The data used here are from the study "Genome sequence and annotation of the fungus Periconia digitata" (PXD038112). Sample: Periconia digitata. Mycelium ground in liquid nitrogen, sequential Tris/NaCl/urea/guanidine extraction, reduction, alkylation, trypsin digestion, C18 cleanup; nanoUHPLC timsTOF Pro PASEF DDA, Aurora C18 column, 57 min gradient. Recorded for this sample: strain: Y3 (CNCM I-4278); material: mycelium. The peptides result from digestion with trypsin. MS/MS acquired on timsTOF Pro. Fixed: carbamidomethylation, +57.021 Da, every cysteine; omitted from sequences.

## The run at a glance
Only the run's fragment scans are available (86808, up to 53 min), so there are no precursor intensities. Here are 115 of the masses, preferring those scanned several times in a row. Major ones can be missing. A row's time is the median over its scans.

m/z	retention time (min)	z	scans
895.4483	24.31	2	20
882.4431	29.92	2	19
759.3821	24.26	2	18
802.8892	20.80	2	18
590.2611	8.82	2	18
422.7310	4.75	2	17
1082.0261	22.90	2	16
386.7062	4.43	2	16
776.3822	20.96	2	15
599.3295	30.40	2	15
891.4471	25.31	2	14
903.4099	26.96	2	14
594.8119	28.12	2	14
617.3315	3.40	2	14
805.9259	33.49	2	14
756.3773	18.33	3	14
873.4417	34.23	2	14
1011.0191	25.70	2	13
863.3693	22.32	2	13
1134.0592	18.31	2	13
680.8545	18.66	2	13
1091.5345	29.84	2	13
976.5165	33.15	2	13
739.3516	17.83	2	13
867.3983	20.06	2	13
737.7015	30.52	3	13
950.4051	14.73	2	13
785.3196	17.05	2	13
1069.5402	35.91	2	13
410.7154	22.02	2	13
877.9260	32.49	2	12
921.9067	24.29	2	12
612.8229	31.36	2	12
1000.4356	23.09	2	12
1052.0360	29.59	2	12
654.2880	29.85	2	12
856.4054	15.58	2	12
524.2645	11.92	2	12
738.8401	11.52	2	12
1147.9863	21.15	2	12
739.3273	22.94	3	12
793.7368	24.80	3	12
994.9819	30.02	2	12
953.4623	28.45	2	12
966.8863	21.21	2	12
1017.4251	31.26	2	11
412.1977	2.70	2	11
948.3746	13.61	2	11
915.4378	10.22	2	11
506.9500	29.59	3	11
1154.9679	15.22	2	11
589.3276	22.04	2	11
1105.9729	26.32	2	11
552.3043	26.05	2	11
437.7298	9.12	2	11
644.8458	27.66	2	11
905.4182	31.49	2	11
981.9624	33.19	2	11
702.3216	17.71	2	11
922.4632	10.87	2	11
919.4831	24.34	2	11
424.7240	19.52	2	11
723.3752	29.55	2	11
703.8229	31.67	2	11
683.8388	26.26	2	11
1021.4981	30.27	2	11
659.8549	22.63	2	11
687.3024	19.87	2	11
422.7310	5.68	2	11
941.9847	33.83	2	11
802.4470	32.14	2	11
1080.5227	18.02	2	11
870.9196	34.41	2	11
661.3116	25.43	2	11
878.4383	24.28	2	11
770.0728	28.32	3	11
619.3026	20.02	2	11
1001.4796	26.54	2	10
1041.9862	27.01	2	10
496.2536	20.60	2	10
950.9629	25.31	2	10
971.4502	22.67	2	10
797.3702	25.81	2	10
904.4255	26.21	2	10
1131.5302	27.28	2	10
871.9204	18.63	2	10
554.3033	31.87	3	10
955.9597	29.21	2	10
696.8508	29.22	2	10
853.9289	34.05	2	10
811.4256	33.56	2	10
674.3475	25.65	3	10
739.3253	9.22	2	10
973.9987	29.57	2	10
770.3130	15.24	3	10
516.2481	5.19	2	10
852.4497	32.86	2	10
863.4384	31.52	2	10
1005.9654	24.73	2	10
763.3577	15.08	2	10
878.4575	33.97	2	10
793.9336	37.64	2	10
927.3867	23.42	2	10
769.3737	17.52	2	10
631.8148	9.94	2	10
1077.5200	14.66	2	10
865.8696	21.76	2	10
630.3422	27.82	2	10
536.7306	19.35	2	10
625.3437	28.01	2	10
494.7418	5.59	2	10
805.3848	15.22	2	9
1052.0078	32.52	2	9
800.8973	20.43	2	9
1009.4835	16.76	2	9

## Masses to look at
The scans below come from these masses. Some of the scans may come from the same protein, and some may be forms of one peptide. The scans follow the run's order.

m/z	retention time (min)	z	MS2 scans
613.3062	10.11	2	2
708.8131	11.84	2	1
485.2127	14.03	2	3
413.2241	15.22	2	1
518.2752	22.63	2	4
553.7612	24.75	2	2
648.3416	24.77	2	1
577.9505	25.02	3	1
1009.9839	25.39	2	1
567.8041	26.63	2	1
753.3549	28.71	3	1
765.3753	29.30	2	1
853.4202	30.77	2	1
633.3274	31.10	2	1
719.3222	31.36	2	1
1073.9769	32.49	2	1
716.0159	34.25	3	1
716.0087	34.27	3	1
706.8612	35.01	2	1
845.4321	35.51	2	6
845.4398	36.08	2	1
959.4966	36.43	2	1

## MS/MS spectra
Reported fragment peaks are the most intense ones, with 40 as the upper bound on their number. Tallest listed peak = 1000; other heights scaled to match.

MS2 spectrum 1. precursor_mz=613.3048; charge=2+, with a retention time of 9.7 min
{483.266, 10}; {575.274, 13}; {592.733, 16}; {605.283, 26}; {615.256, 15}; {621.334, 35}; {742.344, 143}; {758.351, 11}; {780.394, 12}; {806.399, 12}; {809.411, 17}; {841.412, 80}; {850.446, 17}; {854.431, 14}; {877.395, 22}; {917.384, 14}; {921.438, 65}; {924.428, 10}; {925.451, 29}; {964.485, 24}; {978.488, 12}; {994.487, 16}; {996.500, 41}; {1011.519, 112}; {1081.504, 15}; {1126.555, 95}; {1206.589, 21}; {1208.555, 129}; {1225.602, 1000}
Fragment annotation: y6 at 605.283; y7 +H at 742.344; y8 +V at 841.412; y10 +GL at 1011.519; y11 +D at 1126.555; b6 at 621.334; b9 +NAD at 921.438; y10-17 at 994.487
First choice: VDGLVHNADTGK - 0.99
Source protein: Amine oxidase domain-containing protein (PDIGIT_LOCUS4930, A0A9W4XT58)

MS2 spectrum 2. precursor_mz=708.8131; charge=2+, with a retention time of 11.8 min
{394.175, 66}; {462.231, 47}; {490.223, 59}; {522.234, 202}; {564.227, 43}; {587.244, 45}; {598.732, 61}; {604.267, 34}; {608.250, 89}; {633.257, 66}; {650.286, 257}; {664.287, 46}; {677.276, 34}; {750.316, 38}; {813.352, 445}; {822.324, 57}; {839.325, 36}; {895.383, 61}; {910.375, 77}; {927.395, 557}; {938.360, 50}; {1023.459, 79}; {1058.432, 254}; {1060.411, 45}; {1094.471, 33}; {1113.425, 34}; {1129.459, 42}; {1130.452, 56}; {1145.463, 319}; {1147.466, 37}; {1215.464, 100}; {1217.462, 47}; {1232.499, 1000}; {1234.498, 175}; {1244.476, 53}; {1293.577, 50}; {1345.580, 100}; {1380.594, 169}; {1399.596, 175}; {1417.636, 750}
Fragment annotation: y3 +SCK at 394.175; y4 +Q at 522.234; y5 +Q at 650.286; y6 +Y at 813.352; y7 +N at 927.395; y8 +M at 1058.432; y9 +S at 1145.463; y10 +S at 1232.499; y11 +I at 1345.580; b5 at 490.223; b6 +N at 604.267; b8 +YQ at 895.383; b9 +Q at 1023.459; y5-17 at 633.257; y7-17 at 910.375; y9-18(2+) at 564.227; y10-17 at 1215.464; y10-17(2+) at 608.250; y11-18(2+) at 664.287; b6-17 at 587.244; b7-17 at 750.316
First choice: AISSMNYQQSCK - 0.99
Source protein: Amine oxidase domain-containing protein (PDIGIT_LOCUS4930, A0A9W4XT58)

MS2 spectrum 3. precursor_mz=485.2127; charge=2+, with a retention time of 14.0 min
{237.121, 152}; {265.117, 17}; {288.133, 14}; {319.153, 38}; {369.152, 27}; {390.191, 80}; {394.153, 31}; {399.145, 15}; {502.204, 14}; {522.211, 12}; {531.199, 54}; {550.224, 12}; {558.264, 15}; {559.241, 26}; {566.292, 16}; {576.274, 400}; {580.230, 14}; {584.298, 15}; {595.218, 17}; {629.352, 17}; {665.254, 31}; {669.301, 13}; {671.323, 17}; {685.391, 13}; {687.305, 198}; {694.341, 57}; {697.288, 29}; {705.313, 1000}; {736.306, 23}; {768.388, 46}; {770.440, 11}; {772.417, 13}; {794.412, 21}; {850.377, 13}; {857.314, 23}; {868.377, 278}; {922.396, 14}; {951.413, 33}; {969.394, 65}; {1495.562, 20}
Fragment annotation: y3 +DGK at 319.153; y4 +A at 390.191; y5 +W at 576.274; y6 +E at 705.313; y7 +Y at 868.377; b2 +TY at 265.117; b3 +E at 394.153; b4 +W at 580.230; y5-18 at 558.264; y5-17 at 559.241; y6-18 at 687.305; y7-18 at 850.377; a2 at 237.121; int YEWA at 550.224
First choice: TYEWADGK - 0.99
Source protein: Elongation factor 1-gamma (PDIGIT_LOCUS9541, A0A9W4XWR3)

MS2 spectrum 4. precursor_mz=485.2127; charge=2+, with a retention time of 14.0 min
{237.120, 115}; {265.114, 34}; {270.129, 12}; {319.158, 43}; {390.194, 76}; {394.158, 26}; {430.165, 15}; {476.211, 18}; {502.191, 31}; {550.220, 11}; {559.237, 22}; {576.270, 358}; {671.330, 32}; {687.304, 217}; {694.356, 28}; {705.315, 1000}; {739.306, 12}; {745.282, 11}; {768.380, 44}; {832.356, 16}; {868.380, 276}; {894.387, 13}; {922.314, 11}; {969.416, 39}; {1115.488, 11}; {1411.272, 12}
The same precursor as scan 3 and at about the same time. Shared peaks include that scan's b2, b3, y3, y4, y5, y6 and y7.
Fragment annotation: y3 +DGK at 319.158; y4 +A at 390.194; y5 +W at 576.270; y6 +E at 705.315; y7 +Y at 868.380; b2 +TY at 265.114; b3 +E at 394.158; y5-17 at 559.237; y6-18 at 687.304; a2 at 237.120; precursor-18(2+) at 476.211; precursor at 969.416; int WADG at 430.165; int EWAD at 502.191; int YEWA at 550.220
First choice: TYEWADGK - 0.99
Source protein: Elongation factor 1-gamma (PDIGIT_LOCUS9541, A0A9W4XWR3)

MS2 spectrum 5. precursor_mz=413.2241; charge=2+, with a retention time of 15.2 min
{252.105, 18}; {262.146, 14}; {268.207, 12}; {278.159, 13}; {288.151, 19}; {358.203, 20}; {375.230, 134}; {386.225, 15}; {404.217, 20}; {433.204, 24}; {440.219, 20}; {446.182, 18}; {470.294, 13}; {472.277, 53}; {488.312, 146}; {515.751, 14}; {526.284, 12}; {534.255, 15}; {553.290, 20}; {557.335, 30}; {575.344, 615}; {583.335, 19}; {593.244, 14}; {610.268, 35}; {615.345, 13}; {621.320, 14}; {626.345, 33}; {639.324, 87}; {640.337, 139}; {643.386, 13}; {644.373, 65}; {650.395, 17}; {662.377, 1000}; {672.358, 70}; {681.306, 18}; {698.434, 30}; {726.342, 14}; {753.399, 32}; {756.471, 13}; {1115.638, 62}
Fragment annotation: y2 +SR at 262.146; y3 +L at 375.230; y4 +L at 488.312; y5 +S at 575.344; y6 +S at 662.377; y3-17 at 358.203; y5-18 at 557.335; b4-18 at 433.204; precursor-18(2+) at 404.217; int SSL at 288.151
First choice: YSSLLSR - 0.99
Source protein: Amine oxidase domain-containing protein (PDIGIT_LOCUS4930, A0A9W4XT58)

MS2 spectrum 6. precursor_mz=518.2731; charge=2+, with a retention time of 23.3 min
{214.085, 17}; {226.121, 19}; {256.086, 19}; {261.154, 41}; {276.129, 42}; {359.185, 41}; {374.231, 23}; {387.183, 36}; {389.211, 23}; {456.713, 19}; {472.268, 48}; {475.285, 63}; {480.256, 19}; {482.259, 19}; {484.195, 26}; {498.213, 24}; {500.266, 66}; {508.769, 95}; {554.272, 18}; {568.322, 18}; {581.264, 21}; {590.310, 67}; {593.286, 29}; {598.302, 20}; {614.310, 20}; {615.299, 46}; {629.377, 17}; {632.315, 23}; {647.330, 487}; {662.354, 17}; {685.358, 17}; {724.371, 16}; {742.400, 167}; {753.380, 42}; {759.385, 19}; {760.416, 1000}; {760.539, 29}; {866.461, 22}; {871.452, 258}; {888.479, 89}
Fragment annotation: y2 +NK at 261.154; y4 +TL at 475.285; y5 +D at 590.310; y6 +G at 647.330; y7 +L at 760.416; y8 +Q at 888.479; b2 +FQ at 276.129; b3 +L at 389.211; y7-18 at 742.400; y8-17 at 871.452; int LGDT at 387.183
First choice: FQLGDTLNK - 0.99
Source protein: Amine oxidase domain-containing protein (PDIGIT_LOCUS4930, A0A9W4XT58)

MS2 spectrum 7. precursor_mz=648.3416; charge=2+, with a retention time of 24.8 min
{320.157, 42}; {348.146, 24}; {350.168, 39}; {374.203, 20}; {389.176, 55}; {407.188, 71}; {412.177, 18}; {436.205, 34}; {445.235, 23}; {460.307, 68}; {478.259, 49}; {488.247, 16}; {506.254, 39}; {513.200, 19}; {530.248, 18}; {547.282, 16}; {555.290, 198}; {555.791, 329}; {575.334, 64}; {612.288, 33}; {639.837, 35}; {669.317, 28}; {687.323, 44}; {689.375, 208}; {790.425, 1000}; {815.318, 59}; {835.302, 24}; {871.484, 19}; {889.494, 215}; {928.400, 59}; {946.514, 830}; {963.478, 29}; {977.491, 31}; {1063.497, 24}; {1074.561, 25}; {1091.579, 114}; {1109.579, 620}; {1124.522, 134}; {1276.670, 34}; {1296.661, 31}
Fragment annotation: y4 at 460.307; y5 +D at 575.334; y6 +N at 689.375; y7 +T at 790.425; y8 +V at 889.494; y9 +G at 946.514; y10 +Y at 1109.579; y10(2+) at 555.290; b3 +SVY at 350.168; b4 +G at 407.188; b5 +V at 506.254; y8-18 at 871.484; y10-18 at 1091.579; b4-18 at 389.176; b5-18 at 488.247; a5 at 478.259; precursor-17(2+) at 639.837; int VYG at 320.157
First choice: SVYGVTNDSIIK - 0.99
Source protein: Elongation factor 1-gamma (PDIGIT_LOCUS9541, A0A9W4XWR3)

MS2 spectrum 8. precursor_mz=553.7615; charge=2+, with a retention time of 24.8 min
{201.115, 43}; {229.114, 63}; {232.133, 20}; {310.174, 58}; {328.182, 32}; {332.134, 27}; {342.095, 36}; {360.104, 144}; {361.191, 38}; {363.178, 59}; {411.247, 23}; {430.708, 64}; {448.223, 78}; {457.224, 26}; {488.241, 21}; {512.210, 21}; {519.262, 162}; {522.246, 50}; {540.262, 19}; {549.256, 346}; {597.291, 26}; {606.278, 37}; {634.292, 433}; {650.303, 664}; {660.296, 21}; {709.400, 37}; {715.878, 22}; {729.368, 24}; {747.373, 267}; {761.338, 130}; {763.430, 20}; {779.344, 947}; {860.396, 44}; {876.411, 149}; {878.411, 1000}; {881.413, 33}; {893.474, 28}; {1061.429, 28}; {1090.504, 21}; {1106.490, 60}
Fragment annotation: y3 +MGR at 363.178; y4 +W at 549.256; y5 +T at 650.303; y6 +E at 779.344; y7 +V at 878.411; b2 +EV at 229.114; b3 +V at 328.182; b4 +E at 457.224; y6-18 at 761.338; y7-18 at 860.396; y7-18(2+) at 430.708; b3-18 at 310.174; b5-18 at 540.262
First choice: EVVETWMGR - 0.99
Source protein: Amine oxidase domain-containing protein (PDIGIT_LOCUS4930, A0A9W4XT58)
Probably mixed in: DDELDASWR, 2+, precursor 553.74. Ions: y3 at 448.223; y4 at 519.262; y5 at 634.292; y6 at 747.373; y7 at 876.411

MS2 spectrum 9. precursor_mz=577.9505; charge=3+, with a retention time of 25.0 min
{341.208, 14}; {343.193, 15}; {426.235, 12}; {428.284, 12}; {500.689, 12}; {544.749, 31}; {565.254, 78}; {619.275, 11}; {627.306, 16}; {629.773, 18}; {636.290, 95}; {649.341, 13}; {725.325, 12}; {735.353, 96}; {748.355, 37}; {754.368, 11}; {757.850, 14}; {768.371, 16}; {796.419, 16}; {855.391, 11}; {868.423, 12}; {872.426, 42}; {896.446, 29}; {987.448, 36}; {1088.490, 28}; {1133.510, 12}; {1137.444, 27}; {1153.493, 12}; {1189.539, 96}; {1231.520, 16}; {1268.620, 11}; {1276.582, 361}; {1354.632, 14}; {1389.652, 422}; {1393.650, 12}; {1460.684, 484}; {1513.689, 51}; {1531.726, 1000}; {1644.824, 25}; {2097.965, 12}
Fragment annotation: y4 at 565.254; y5 +A at 636.290; y6 +V at 735.353; y7 +H at 872.426; y8 +D at 987.448; y9 +T at 1088.490; y9(2+) at 544.749; y10 +T at 1189.539; y11 +S at 1276.582; y12 +L at 1389.652; y13 +A at 1460.684; y14 +A at 1531.726; y15 +L at 1644.824; b4 at 343.193; y5-17 at 619.275; y7-17 at 855.391; y11-18(2+) at 629.773; y14-18 at 1513.689; y14-17(2+) at 757.850
First choice: SLAALSTTDHVAMMQR - 0.99
Source protein: Amine oxidase domain-containing protein (PDIGIT_LOCUS4930, A0A9W4XT58)

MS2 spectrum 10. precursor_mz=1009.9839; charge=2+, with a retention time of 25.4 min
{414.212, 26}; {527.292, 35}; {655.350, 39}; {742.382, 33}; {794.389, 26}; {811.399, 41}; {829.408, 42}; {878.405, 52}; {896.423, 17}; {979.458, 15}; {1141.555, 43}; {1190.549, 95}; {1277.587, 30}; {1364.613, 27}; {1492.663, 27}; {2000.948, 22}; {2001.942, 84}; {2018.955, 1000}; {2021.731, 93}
Fragment annotation: y8 at 878.405; y9 +T at 979.458; y11 +PN at 1190.549; y12 +S at 1277.587; y13 +S at 1364.613; y14 +Q at 1492.663; y16(2+) +WI at 896.423; b3 +INW at 414.212; b4 +I at 527.292; b5 +Q at 655.350; b6 +S at 742.382; b7 +S at 829.408; b10 +PNT at 1141.555; y15-18(2+) at 794.389; b7-18 at 811.399; precursor at 2018.955
First choice: INWIQSSPNTPANSNGYR - 0.90
Source protein: Amine oxidase domain-containing protein (PDIGIT_LOCUS4930, A0A9W4XT58)

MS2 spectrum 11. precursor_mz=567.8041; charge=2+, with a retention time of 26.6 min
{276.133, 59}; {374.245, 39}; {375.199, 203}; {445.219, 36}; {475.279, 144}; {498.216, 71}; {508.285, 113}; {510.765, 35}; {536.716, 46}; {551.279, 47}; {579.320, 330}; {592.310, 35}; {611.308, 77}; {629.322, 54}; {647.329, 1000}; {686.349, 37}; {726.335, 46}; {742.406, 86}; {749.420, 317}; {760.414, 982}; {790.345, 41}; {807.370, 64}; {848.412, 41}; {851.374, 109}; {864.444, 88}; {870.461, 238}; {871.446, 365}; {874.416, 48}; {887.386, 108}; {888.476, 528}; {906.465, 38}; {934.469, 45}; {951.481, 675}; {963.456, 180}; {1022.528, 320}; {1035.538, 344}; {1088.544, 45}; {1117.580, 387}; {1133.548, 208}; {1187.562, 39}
Relative to scan 6, this peptide measures about 99.06 Da heavier. The peaks in common include that scan's y4, y6, y7 and y8. Moved by the same mass: that scan's b2 to 375.199 (b3 here).
Fragment annotation: y4 at 475.279; y6 +GD at 647.329; y7 +L at 760.414; y8 +Q at 888.476; y9 +F at 1035.538; b3 +VFQ at 375.199; y6-18 at 629.322; y7-18 at 742.406; y8-18 at 870.461; y8-17 at 871.446; int FQ at 276.133
First choice: VFQLGDTLNK - 0.99
Source protein: Amine oxidase domain-containing protein (PDIGIT_LOCUS4930, A0A9W4XT58)

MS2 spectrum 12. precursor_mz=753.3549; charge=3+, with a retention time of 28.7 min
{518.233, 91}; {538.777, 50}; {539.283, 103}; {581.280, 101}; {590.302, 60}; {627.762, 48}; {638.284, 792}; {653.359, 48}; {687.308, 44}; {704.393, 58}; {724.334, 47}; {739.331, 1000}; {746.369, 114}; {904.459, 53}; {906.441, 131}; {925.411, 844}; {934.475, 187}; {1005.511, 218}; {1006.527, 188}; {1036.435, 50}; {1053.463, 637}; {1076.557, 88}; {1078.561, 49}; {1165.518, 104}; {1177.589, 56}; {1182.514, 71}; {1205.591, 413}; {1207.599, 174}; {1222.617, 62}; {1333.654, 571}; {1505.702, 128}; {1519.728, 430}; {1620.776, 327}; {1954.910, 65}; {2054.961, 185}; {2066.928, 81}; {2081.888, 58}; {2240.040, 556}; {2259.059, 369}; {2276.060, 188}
Fragment annotation: y5 at 638.284; y6 +T at 739.331; y7 +W at 925.411; y8 +Q at 1053.463; y9 +E at 1182.514; b7 at 724.334; b9 +PI at 934.475; b10 +A at 1005.511; b11 +A at 1076.557; b11(2+) at 538.777; b12 +E at 1205.591; b13 +Q at 1333.654; b14 +W at 1519.728; b15 +T at 1620.776; b18 +GNY at 1954.910; y8-17 at 1036.435; y8-18(2+) at 518.233; b19-17 at 2066.928; a12 at 1177.589
First choice: AMVEVHGPIAAEQWTGNYER - 0.90
Source protein: Amine oxidase domain-containing protein (PDIGIT_LOCUS4930, A0A9W4XT58)

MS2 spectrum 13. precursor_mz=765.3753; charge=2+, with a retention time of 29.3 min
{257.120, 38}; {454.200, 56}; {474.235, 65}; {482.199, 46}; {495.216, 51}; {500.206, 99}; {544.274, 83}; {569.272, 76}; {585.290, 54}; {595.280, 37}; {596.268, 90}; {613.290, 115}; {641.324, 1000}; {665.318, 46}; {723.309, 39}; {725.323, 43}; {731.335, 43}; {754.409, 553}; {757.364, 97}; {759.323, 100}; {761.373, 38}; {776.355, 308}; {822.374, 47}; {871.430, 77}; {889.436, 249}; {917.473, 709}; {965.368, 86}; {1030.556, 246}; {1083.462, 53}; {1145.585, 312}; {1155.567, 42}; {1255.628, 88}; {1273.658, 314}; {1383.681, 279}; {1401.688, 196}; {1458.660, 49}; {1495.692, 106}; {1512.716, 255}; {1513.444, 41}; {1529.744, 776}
Fragment annotation: y4 at 544.274; y5 +P at 641.324; y6 +L at 754.409; y7 +Y at 917.473; y8 +L at 1030.556; y9 +D at 1145.585; y10 +Q at 1273.658; y11 +Q at 1401.688; b3 +AGQ at 257.120; b5 +QD at 500.206; b6 +L at 613.290; b7 +Y at 776.355; b8 +L at 889.436; y10-18 at 1255.628; y11-18 at 1383.681; b5-18 at 482.199; b6-18 at 595.280; b6-17 at 596.268; b7-17 at 759.323; b8-18 at 871.430
First choice: AGQQDLYLPAYYK - 0.99
Source protein: Amine oxidase domain-containing protein (PDIGIT_LOCUS4930, A0A9W4XT58)

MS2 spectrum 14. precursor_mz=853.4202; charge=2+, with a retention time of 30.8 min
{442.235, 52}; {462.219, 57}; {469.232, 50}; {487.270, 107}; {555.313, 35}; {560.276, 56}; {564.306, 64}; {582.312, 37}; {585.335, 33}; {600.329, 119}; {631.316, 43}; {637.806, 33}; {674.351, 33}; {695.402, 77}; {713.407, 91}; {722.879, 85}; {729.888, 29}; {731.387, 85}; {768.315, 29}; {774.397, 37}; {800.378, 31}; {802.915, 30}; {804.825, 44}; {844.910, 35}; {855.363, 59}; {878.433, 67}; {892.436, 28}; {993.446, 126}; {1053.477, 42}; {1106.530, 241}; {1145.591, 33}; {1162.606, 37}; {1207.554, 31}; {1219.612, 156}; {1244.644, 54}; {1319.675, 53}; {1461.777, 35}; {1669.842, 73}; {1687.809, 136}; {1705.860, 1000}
Fragment annotation: y4 at 462.219; y7 +GLV at 731.387; y9 +DM[Oxidation] at 993.446; y10 +L at 1106.530; y11 +L at 1219.612; y14(2+) +TQV at 774.397; b6 at 600.329; b7 +L at 713.407; b12 at 1244.644; b5-18 at 469.232; b7-18 at 695.402; precursor-17(2+) at 844.910; precursor at 1705.860
First choice: GTTQVLLDM[Oxidation]GLVDEAK - 0.90
Source protein: Amine oxidase domain-containing protein (PDIGIT_LOCUS4930, A0A9W4XT58)

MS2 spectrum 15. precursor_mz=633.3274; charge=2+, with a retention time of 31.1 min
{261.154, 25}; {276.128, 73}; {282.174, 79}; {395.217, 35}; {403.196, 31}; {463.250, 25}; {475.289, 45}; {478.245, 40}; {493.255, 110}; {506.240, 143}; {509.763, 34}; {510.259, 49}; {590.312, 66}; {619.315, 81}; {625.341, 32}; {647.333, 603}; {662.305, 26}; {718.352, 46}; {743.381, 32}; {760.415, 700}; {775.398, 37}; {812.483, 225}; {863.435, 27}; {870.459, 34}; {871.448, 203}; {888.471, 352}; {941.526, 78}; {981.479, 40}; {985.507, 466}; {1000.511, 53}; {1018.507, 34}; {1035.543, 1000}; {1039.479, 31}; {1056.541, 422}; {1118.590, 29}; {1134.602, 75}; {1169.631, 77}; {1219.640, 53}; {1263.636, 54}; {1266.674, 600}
Relative to scan 11, this peptide measures about 131.05 Da heavier. Shared peaks include scan 11's y4, y6, y7, y8 and y9. Moved by the same mass: that scan's b3 to 506.240 (b4 here).
Fragment annotation: y2 +NK at 261.154; y4 +TL at 475.289; y5 +D at 590.312; y6 +G at 647.333; y7 +L at 760.415; y8 +Q at 888.471; y9 +F at 1035.543; y10 +V at 1134.602; b4 at 506.240; b5 +L at 619.315; y7-17 at 743.381; y8-18 at 870.459; y8-17 at 871.448; y9-17 at 1018.507; y9-17(2+) at 509.763; a4 at 478.245
First choice: MVFQLGDTLNK - 0.99
Source protein: Amine oxidase domain-containing protein (PDIGIT_LOCUS4930, A0A9W4XT58)

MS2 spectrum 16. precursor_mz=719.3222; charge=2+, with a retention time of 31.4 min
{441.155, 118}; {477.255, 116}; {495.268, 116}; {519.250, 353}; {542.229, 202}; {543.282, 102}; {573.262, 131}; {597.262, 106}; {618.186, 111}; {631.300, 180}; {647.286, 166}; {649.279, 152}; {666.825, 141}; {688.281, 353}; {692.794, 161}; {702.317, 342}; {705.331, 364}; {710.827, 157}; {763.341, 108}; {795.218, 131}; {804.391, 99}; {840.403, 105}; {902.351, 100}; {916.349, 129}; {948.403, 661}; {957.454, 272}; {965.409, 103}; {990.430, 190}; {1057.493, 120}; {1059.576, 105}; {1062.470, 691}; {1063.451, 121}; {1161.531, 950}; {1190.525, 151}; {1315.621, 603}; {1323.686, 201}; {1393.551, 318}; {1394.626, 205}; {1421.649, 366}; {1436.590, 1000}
Fragment annotation: y4 at 519.250; y5 +W at 705.331; y7 +DQ at 948.403; y8 +N at 1062.470; y9 +V at 1161.531; b8 at 990.430; b7-17 at 902.351
First choice: EFVNDQWAWDK - 0.99
Source protein: Elongation factor 1-gamma (PDIGIT_LOCUS9541, A0A9W4XWR3)

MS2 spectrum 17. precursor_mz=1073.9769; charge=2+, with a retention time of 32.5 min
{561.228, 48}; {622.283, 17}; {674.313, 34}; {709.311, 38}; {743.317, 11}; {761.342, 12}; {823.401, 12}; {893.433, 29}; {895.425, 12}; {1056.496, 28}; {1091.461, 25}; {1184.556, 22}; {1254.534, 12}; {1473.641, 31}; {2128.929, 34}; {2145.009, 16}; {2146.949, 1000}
Fragment annotation: none
First choice: not identified

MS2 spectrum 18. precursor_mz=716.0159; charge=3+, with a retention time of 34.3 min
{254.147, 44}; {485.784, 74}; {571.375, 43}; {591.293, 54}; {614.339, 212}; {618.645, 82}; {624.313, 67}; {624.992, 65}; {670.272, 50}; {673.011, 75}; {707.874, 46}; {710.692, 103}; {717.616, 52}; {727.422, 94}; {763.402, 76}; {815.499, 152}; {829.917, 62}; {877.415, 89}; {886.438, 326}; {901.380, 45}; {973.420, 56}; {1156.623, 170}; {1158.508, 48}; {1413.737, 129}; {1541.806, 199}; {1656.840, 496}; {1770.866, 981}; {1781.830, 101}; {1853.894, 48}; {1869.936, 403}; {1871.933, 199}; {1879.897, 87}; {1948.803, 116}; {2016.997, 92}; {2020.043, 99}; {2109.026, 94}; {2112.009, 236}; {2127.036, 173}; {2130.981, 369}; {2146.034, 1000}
Compared with scan 16, this peptide measures about 708.40 Da heavier. Moved by the same mass: that scan's y5 to 1413.737 (y12 here), y8 to 1770.866 (y15 here), y9 to 1869.936 (y16 here).
Fragment annotation: y7 at 727.422; y9(2+) +DK at 485.784; y10 +W at 1156.623; y11(2+) +A at 614.339; y12 +W at 1413.737; y13 +Q at 1541.806; y14 +D at 1656.840; y15 +N at 1770.866; y16 +V at 1869.936; y17 +F at 2016.997; y15-17(2+) at 877.415; b7-18 at 901.380; b8-17 at 973.420; b9-18 at 1158.508; precursor at 2146.034
First choice: EFVNDQWAWDKPLVVDGK - 0.99
Source protein: Elongation factor 1-gamma (PDIGIT_LOCUS9541, A0A9W4XWR3)

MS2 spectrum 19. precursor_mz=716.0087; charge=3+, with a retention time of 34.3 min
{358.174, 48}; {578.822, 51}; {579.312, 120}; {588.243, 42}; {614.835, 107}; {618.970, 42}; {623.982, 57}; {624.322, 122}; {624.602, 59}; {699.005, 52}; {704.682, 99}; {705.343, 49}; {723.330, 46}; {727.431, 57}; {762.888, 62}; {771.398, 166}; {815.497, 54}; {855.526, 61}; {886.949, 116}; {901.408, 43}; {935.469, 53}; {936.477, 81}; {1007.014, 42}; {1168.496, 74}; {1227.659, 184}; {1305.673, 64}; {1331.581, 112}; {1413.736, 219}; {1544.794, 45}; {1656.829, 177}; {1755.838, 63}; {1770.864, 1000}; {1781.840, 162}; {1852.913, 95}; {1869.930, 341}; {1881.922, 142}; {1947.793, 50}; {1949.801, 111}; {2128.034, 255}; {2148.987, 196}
The same precursor as scan 18 and at about the same time. The peaks in common include that scan's y7, y12, y14, y15 and y16.
Fragment annotation: y7 at 727.431; y8 +K at 855.526; y10(2+) +WD at 578.822; y11 +A at 1227.659; y12 +W at 1413.736; y13(2+) +Q at 771.398; y14 +D at 1656.829; y15 +N at 1770.864; y16 +V at 1869.930; y16(2+) at 935.469; y16(3+) at 623.982; y13-17(2+) at 762.888; y16-17 at 1852.913; b3-18 at 358.174; y16(3+) iso1 at 624.322
First choice: EFVNDQWAWDKPLVVDGK - 0.90
Source protein: Elongation factor 1-gamma (PDIGIT_LOCUS9541, A0A9W4XWR3)

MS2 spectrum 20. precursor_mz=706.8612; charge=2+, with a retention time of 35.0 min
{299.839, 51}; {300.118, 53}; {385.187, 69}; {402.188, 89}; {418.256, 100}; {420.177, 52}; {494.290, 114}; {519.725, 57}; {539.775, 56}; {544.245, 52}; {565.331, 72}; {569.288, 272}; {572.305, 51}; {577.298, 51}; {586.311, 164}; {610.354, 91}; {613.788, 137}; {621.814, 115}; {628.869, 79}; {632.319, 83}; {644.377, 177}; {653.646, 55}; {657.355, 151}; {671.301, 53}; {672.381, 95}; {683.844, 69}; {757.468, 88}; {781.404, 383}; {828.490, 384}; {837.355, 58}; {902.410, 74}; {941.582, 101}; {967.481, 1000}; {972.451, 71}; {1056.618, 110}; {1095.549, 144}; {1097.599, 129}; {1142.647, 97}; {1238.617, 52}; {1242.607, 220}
Fragment annotation: y4 at 494.290; y5 +A at 565.331; y7 +SE at 781.404; y8 +W at 967.481; y9 +Q at 1095.549; y10 +F at 1242.607; y10(2+) at 621.814; b5 at 632.319; b8-17 at 902.410; b9-18 at 972.451
First choice: GIFQWSEAAYIK - 0.99
Source protein: Amine oxidase domain-containing protein (PDIGIT_LOCUS4930, A0A9W4XT58)

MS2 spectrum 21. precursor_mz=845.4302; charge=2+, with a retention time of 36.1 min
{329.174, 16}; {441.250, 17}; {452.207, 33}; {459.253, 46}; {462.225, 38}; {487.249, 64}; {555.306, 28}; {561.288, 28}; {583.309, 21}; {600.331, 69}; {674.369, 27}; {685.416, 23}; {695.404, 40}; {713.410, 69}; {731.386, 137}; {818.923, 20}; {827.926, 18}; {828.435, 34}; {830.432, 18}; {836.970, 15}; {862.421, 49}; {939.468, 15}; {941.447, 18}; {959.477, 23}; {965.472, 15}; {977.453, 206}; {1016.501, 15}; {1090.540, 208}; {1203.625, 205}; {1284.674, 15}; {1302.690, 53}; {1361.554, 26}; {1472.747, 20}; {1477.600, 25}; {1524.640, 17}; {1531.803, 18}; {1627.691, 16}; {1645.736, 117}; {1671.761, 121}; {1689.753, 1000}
Compared with scan 14, this peptide measures about 15.98 Da lighter. The peaks in common include that scan's b6, b7, y4 and y7. Shifted by that mass: scan 14's y9 to 977.453, y10 to 1090.540, y11 to 1203.625.
Fragment annotation: y4 at 462.225; y5 +V at 561.288; y6 +L at 674.369; y7 +G at 731.386; y8 +M at 862.421; y9 +D at 977.453; y10 +L at 1090.540; y11 +L at 1203.625; y12 +V at 1302.690; y14 +TQ at 1531.803; b5 at 487.249; b6 +L at 600.331; b7 +L at 713.410; b8 +D at 828.435; b9 +M at 959.477; b10 +G at 1016.501; b14 at 1472.747; y3-18 at 329.174; y12-18 at 1284.674; b6-17 at 583.309; b7-18 at 695.404; a5 at 459.253; a7 at 685.416
First choice: GTTQVLLDMGLVDEAK - 0.99
Source protein: Amine oxidase domain-containing protein (PDIGIT_LOCUS4930, A0A9W4XT58)

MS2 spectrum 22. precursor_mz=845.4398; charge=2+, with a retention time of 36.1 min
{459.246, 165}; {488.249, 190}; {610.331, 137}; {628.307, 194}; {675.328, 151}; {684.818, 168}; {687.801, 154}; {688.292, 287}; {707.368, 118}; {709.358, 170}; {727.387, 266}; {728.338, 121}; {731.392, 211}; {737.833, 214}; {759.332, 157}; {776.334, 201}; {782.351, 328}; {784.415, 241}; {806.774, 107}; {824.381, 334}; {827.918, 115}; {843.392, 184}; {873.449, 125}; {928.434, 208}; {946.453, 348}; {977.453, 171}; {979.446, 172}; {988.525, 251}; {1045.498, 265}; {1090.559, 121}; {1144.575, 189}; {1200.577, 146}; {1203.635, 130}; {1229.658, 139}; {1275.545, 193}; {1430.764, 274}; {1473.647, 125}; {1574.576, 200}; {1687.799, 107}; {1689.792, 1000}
Same precursor as scan 21 and at about the same time. Recurring here: scan 21's y7, y9, y10 and y11.
Fragment annotation: y7 at 731.392; y9 +DM at 977.453; y10 +L at 1090.559; y11 +L at 1203.635; y13 +QV at 1430.764; y13-17(2+) at 707.368
First choice: GTTQVLLDMGLVDEAK - 0.90
Source protein: Amine oxidase domain-containing protein (PDIGIT_LOCUS4930, A0A9W4XT58)

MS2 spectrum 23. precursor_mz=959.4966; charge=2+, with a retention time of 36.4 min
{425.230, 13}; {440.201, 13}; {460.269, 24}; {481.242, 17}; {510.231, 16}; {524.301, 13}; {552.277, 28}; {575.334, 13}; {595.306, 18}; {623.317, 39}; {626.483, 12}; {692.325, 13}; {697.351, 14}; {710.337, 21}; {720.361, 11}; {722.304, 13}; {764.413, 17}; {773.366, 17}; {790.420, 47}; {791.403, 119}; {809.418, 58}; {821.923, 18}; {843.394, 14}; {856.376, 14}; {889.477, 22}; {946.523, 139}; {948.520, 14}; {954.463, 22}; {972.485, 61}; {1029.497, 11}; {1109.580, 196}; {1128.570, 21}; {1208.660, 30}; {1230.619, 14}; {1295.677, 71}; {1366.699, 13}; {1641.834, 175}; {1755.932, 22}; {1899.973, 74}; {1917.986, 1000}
Against scan 7, this peptide measures about 622.31 Da heavier. Recurring here: that scan's y5, y7, y8, y9 and y10. Moved by the same mass: scan 7's b3 to 972.485 (b9 here), b4 to 1029.497 (b10 here), b5 to 1128.570 (b11 here).
Fragment annotation: y5 at 575.334; y7 +TN at 790.420; y8 +V at 889.477; y9 +G at 946.523; y10 +Y at 1109.580; y11 +V at 1208.660; y12 +S at 1295.677; y13 +A at 1366.699; y16 +FGA at 1641.834; b4 at 481.242; b5 +A at 552.277; b6 +A at 623.317; b7 +S at 710.337; b8 +V at 809.418; b9 +Y at 972.485; b10 +G at 1029.497; b11 +V at 1128.570; b7-18 at 692.325; b8-18 at 791.403; b9-18 at 954.463; precursor at 1917.986
First choice: YIFGAASVYGVTNDSIIK - 0.99
Source protein: Elongation factor 1-gamma (PDIGIT_LOCUS9541, A0A9W4XWR3)

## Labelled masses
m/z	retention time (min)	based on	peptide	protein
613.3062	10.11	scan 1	VDGLVHNADTGK	Amine oxidase domain-containing protein (A0A9W4XT58)
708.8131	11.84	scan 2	AISSMNYQQSCK	Amine oxidase domain-containing protein (A0A9W4XT58)
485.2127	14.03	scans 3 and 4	TYEWADGK	Elongation factor 1-gamma (A0A9W4XWR3)
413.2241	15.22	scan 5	YSSLLSR	Amine oxidase domain-containing protein (A0A9W4XT58)
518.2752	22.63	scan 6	FQLGDTLNK	Amine oxidase domain-containing protein (A0A9W4XT58)
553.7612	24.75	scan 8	EVVETWMGR	Amine oxidase domain-containing protein (A0A9W4XT58)
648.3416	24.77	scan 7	SVYGVTNDSIIK	Elongation factor 1-gamma (A0A9W4XWR3)
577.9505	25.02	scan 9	SLAALSTTDHVAMMQR	Amine oxidase domain-containing protein (A0A9W4XT58)
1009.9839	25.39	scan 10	INWIQSSPNTPANSNGYR	Amine oxidase domain-containing protein (A0A9W4XT58)
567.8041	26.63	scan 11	VFQLGDTLNK	Amine oxidase domain-containing protein (A0A9W4XT58)
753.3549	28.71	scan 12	AMVEVHGPIAAEQWTGNYER	Amine oxidase domain-containing protein (A0A9W4XT58)
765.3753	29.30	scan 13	AGQQDLYLPAYYK	Amine oxidase domain-containing protein (A0A9W4XT58)
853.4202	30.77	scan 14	GTTQVLLDM[Oxidation]GLVDEAK	Amine oxidase domain-containing protein (A0A9W4XT58)
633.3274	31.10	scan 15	MVFQLGDTLNK	Amine oxidase domain-containing protein (A0A9W4XT58)
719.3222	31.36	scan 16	EFVNDQWAWDK	Elongation factor 1-gamma (A0A9W4XWR3)
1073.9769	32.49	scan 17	unknown	-
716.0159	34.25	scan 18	EFVNDQWAWDKPLVVDGK	Elongation factor 1-gamma (A0A9W4XWR3)
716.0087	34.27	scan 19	EFVNDQWAWDKPLVVDGK	Elongation factor 1-gamma (A0A9W4XWR3)
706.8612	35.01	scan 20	GIFQWSEAAYIK	Amine oxidase domain-containing protein (A0A9W4XT58)
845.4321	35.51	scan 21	GTTQVLLDMGLVDEAK	Amine oxidase domain-containing protein (A0A9W4XT58)
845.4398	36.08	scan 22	GTTQVLLDMGLVDEAK	Amine oxidase domain-containing protein (A0A9W4XT58)
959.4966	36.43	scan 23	YIFGAASVYGVTNDSIIK	Elongation factor 1-gamma (A0A9W4XWR3)

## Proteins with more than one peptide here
- Scans 1, 2, 5, 6, 8, 9, 10, 11, 12, 13, 14, 15, 20, 21 and 22: 13 peptides of Amine oxidase domain-containing protein (PDIGIT_LOCUS4930, A0A9W4XT58). These scans cover residues 246-256, 269-286, 353-364, 427-438, 477-495, 554-589, 607-619 and 648-672 of its 676 residues.
- Scans 3, 4, 7, 16, 18, 19 and 23: 5 peptides of Elongation factor 1-gamma (PDIGIT_LOCUS9541, A0A9W4XWR3). These scans cover residues 235-252 and 289-314 of its 317 residues.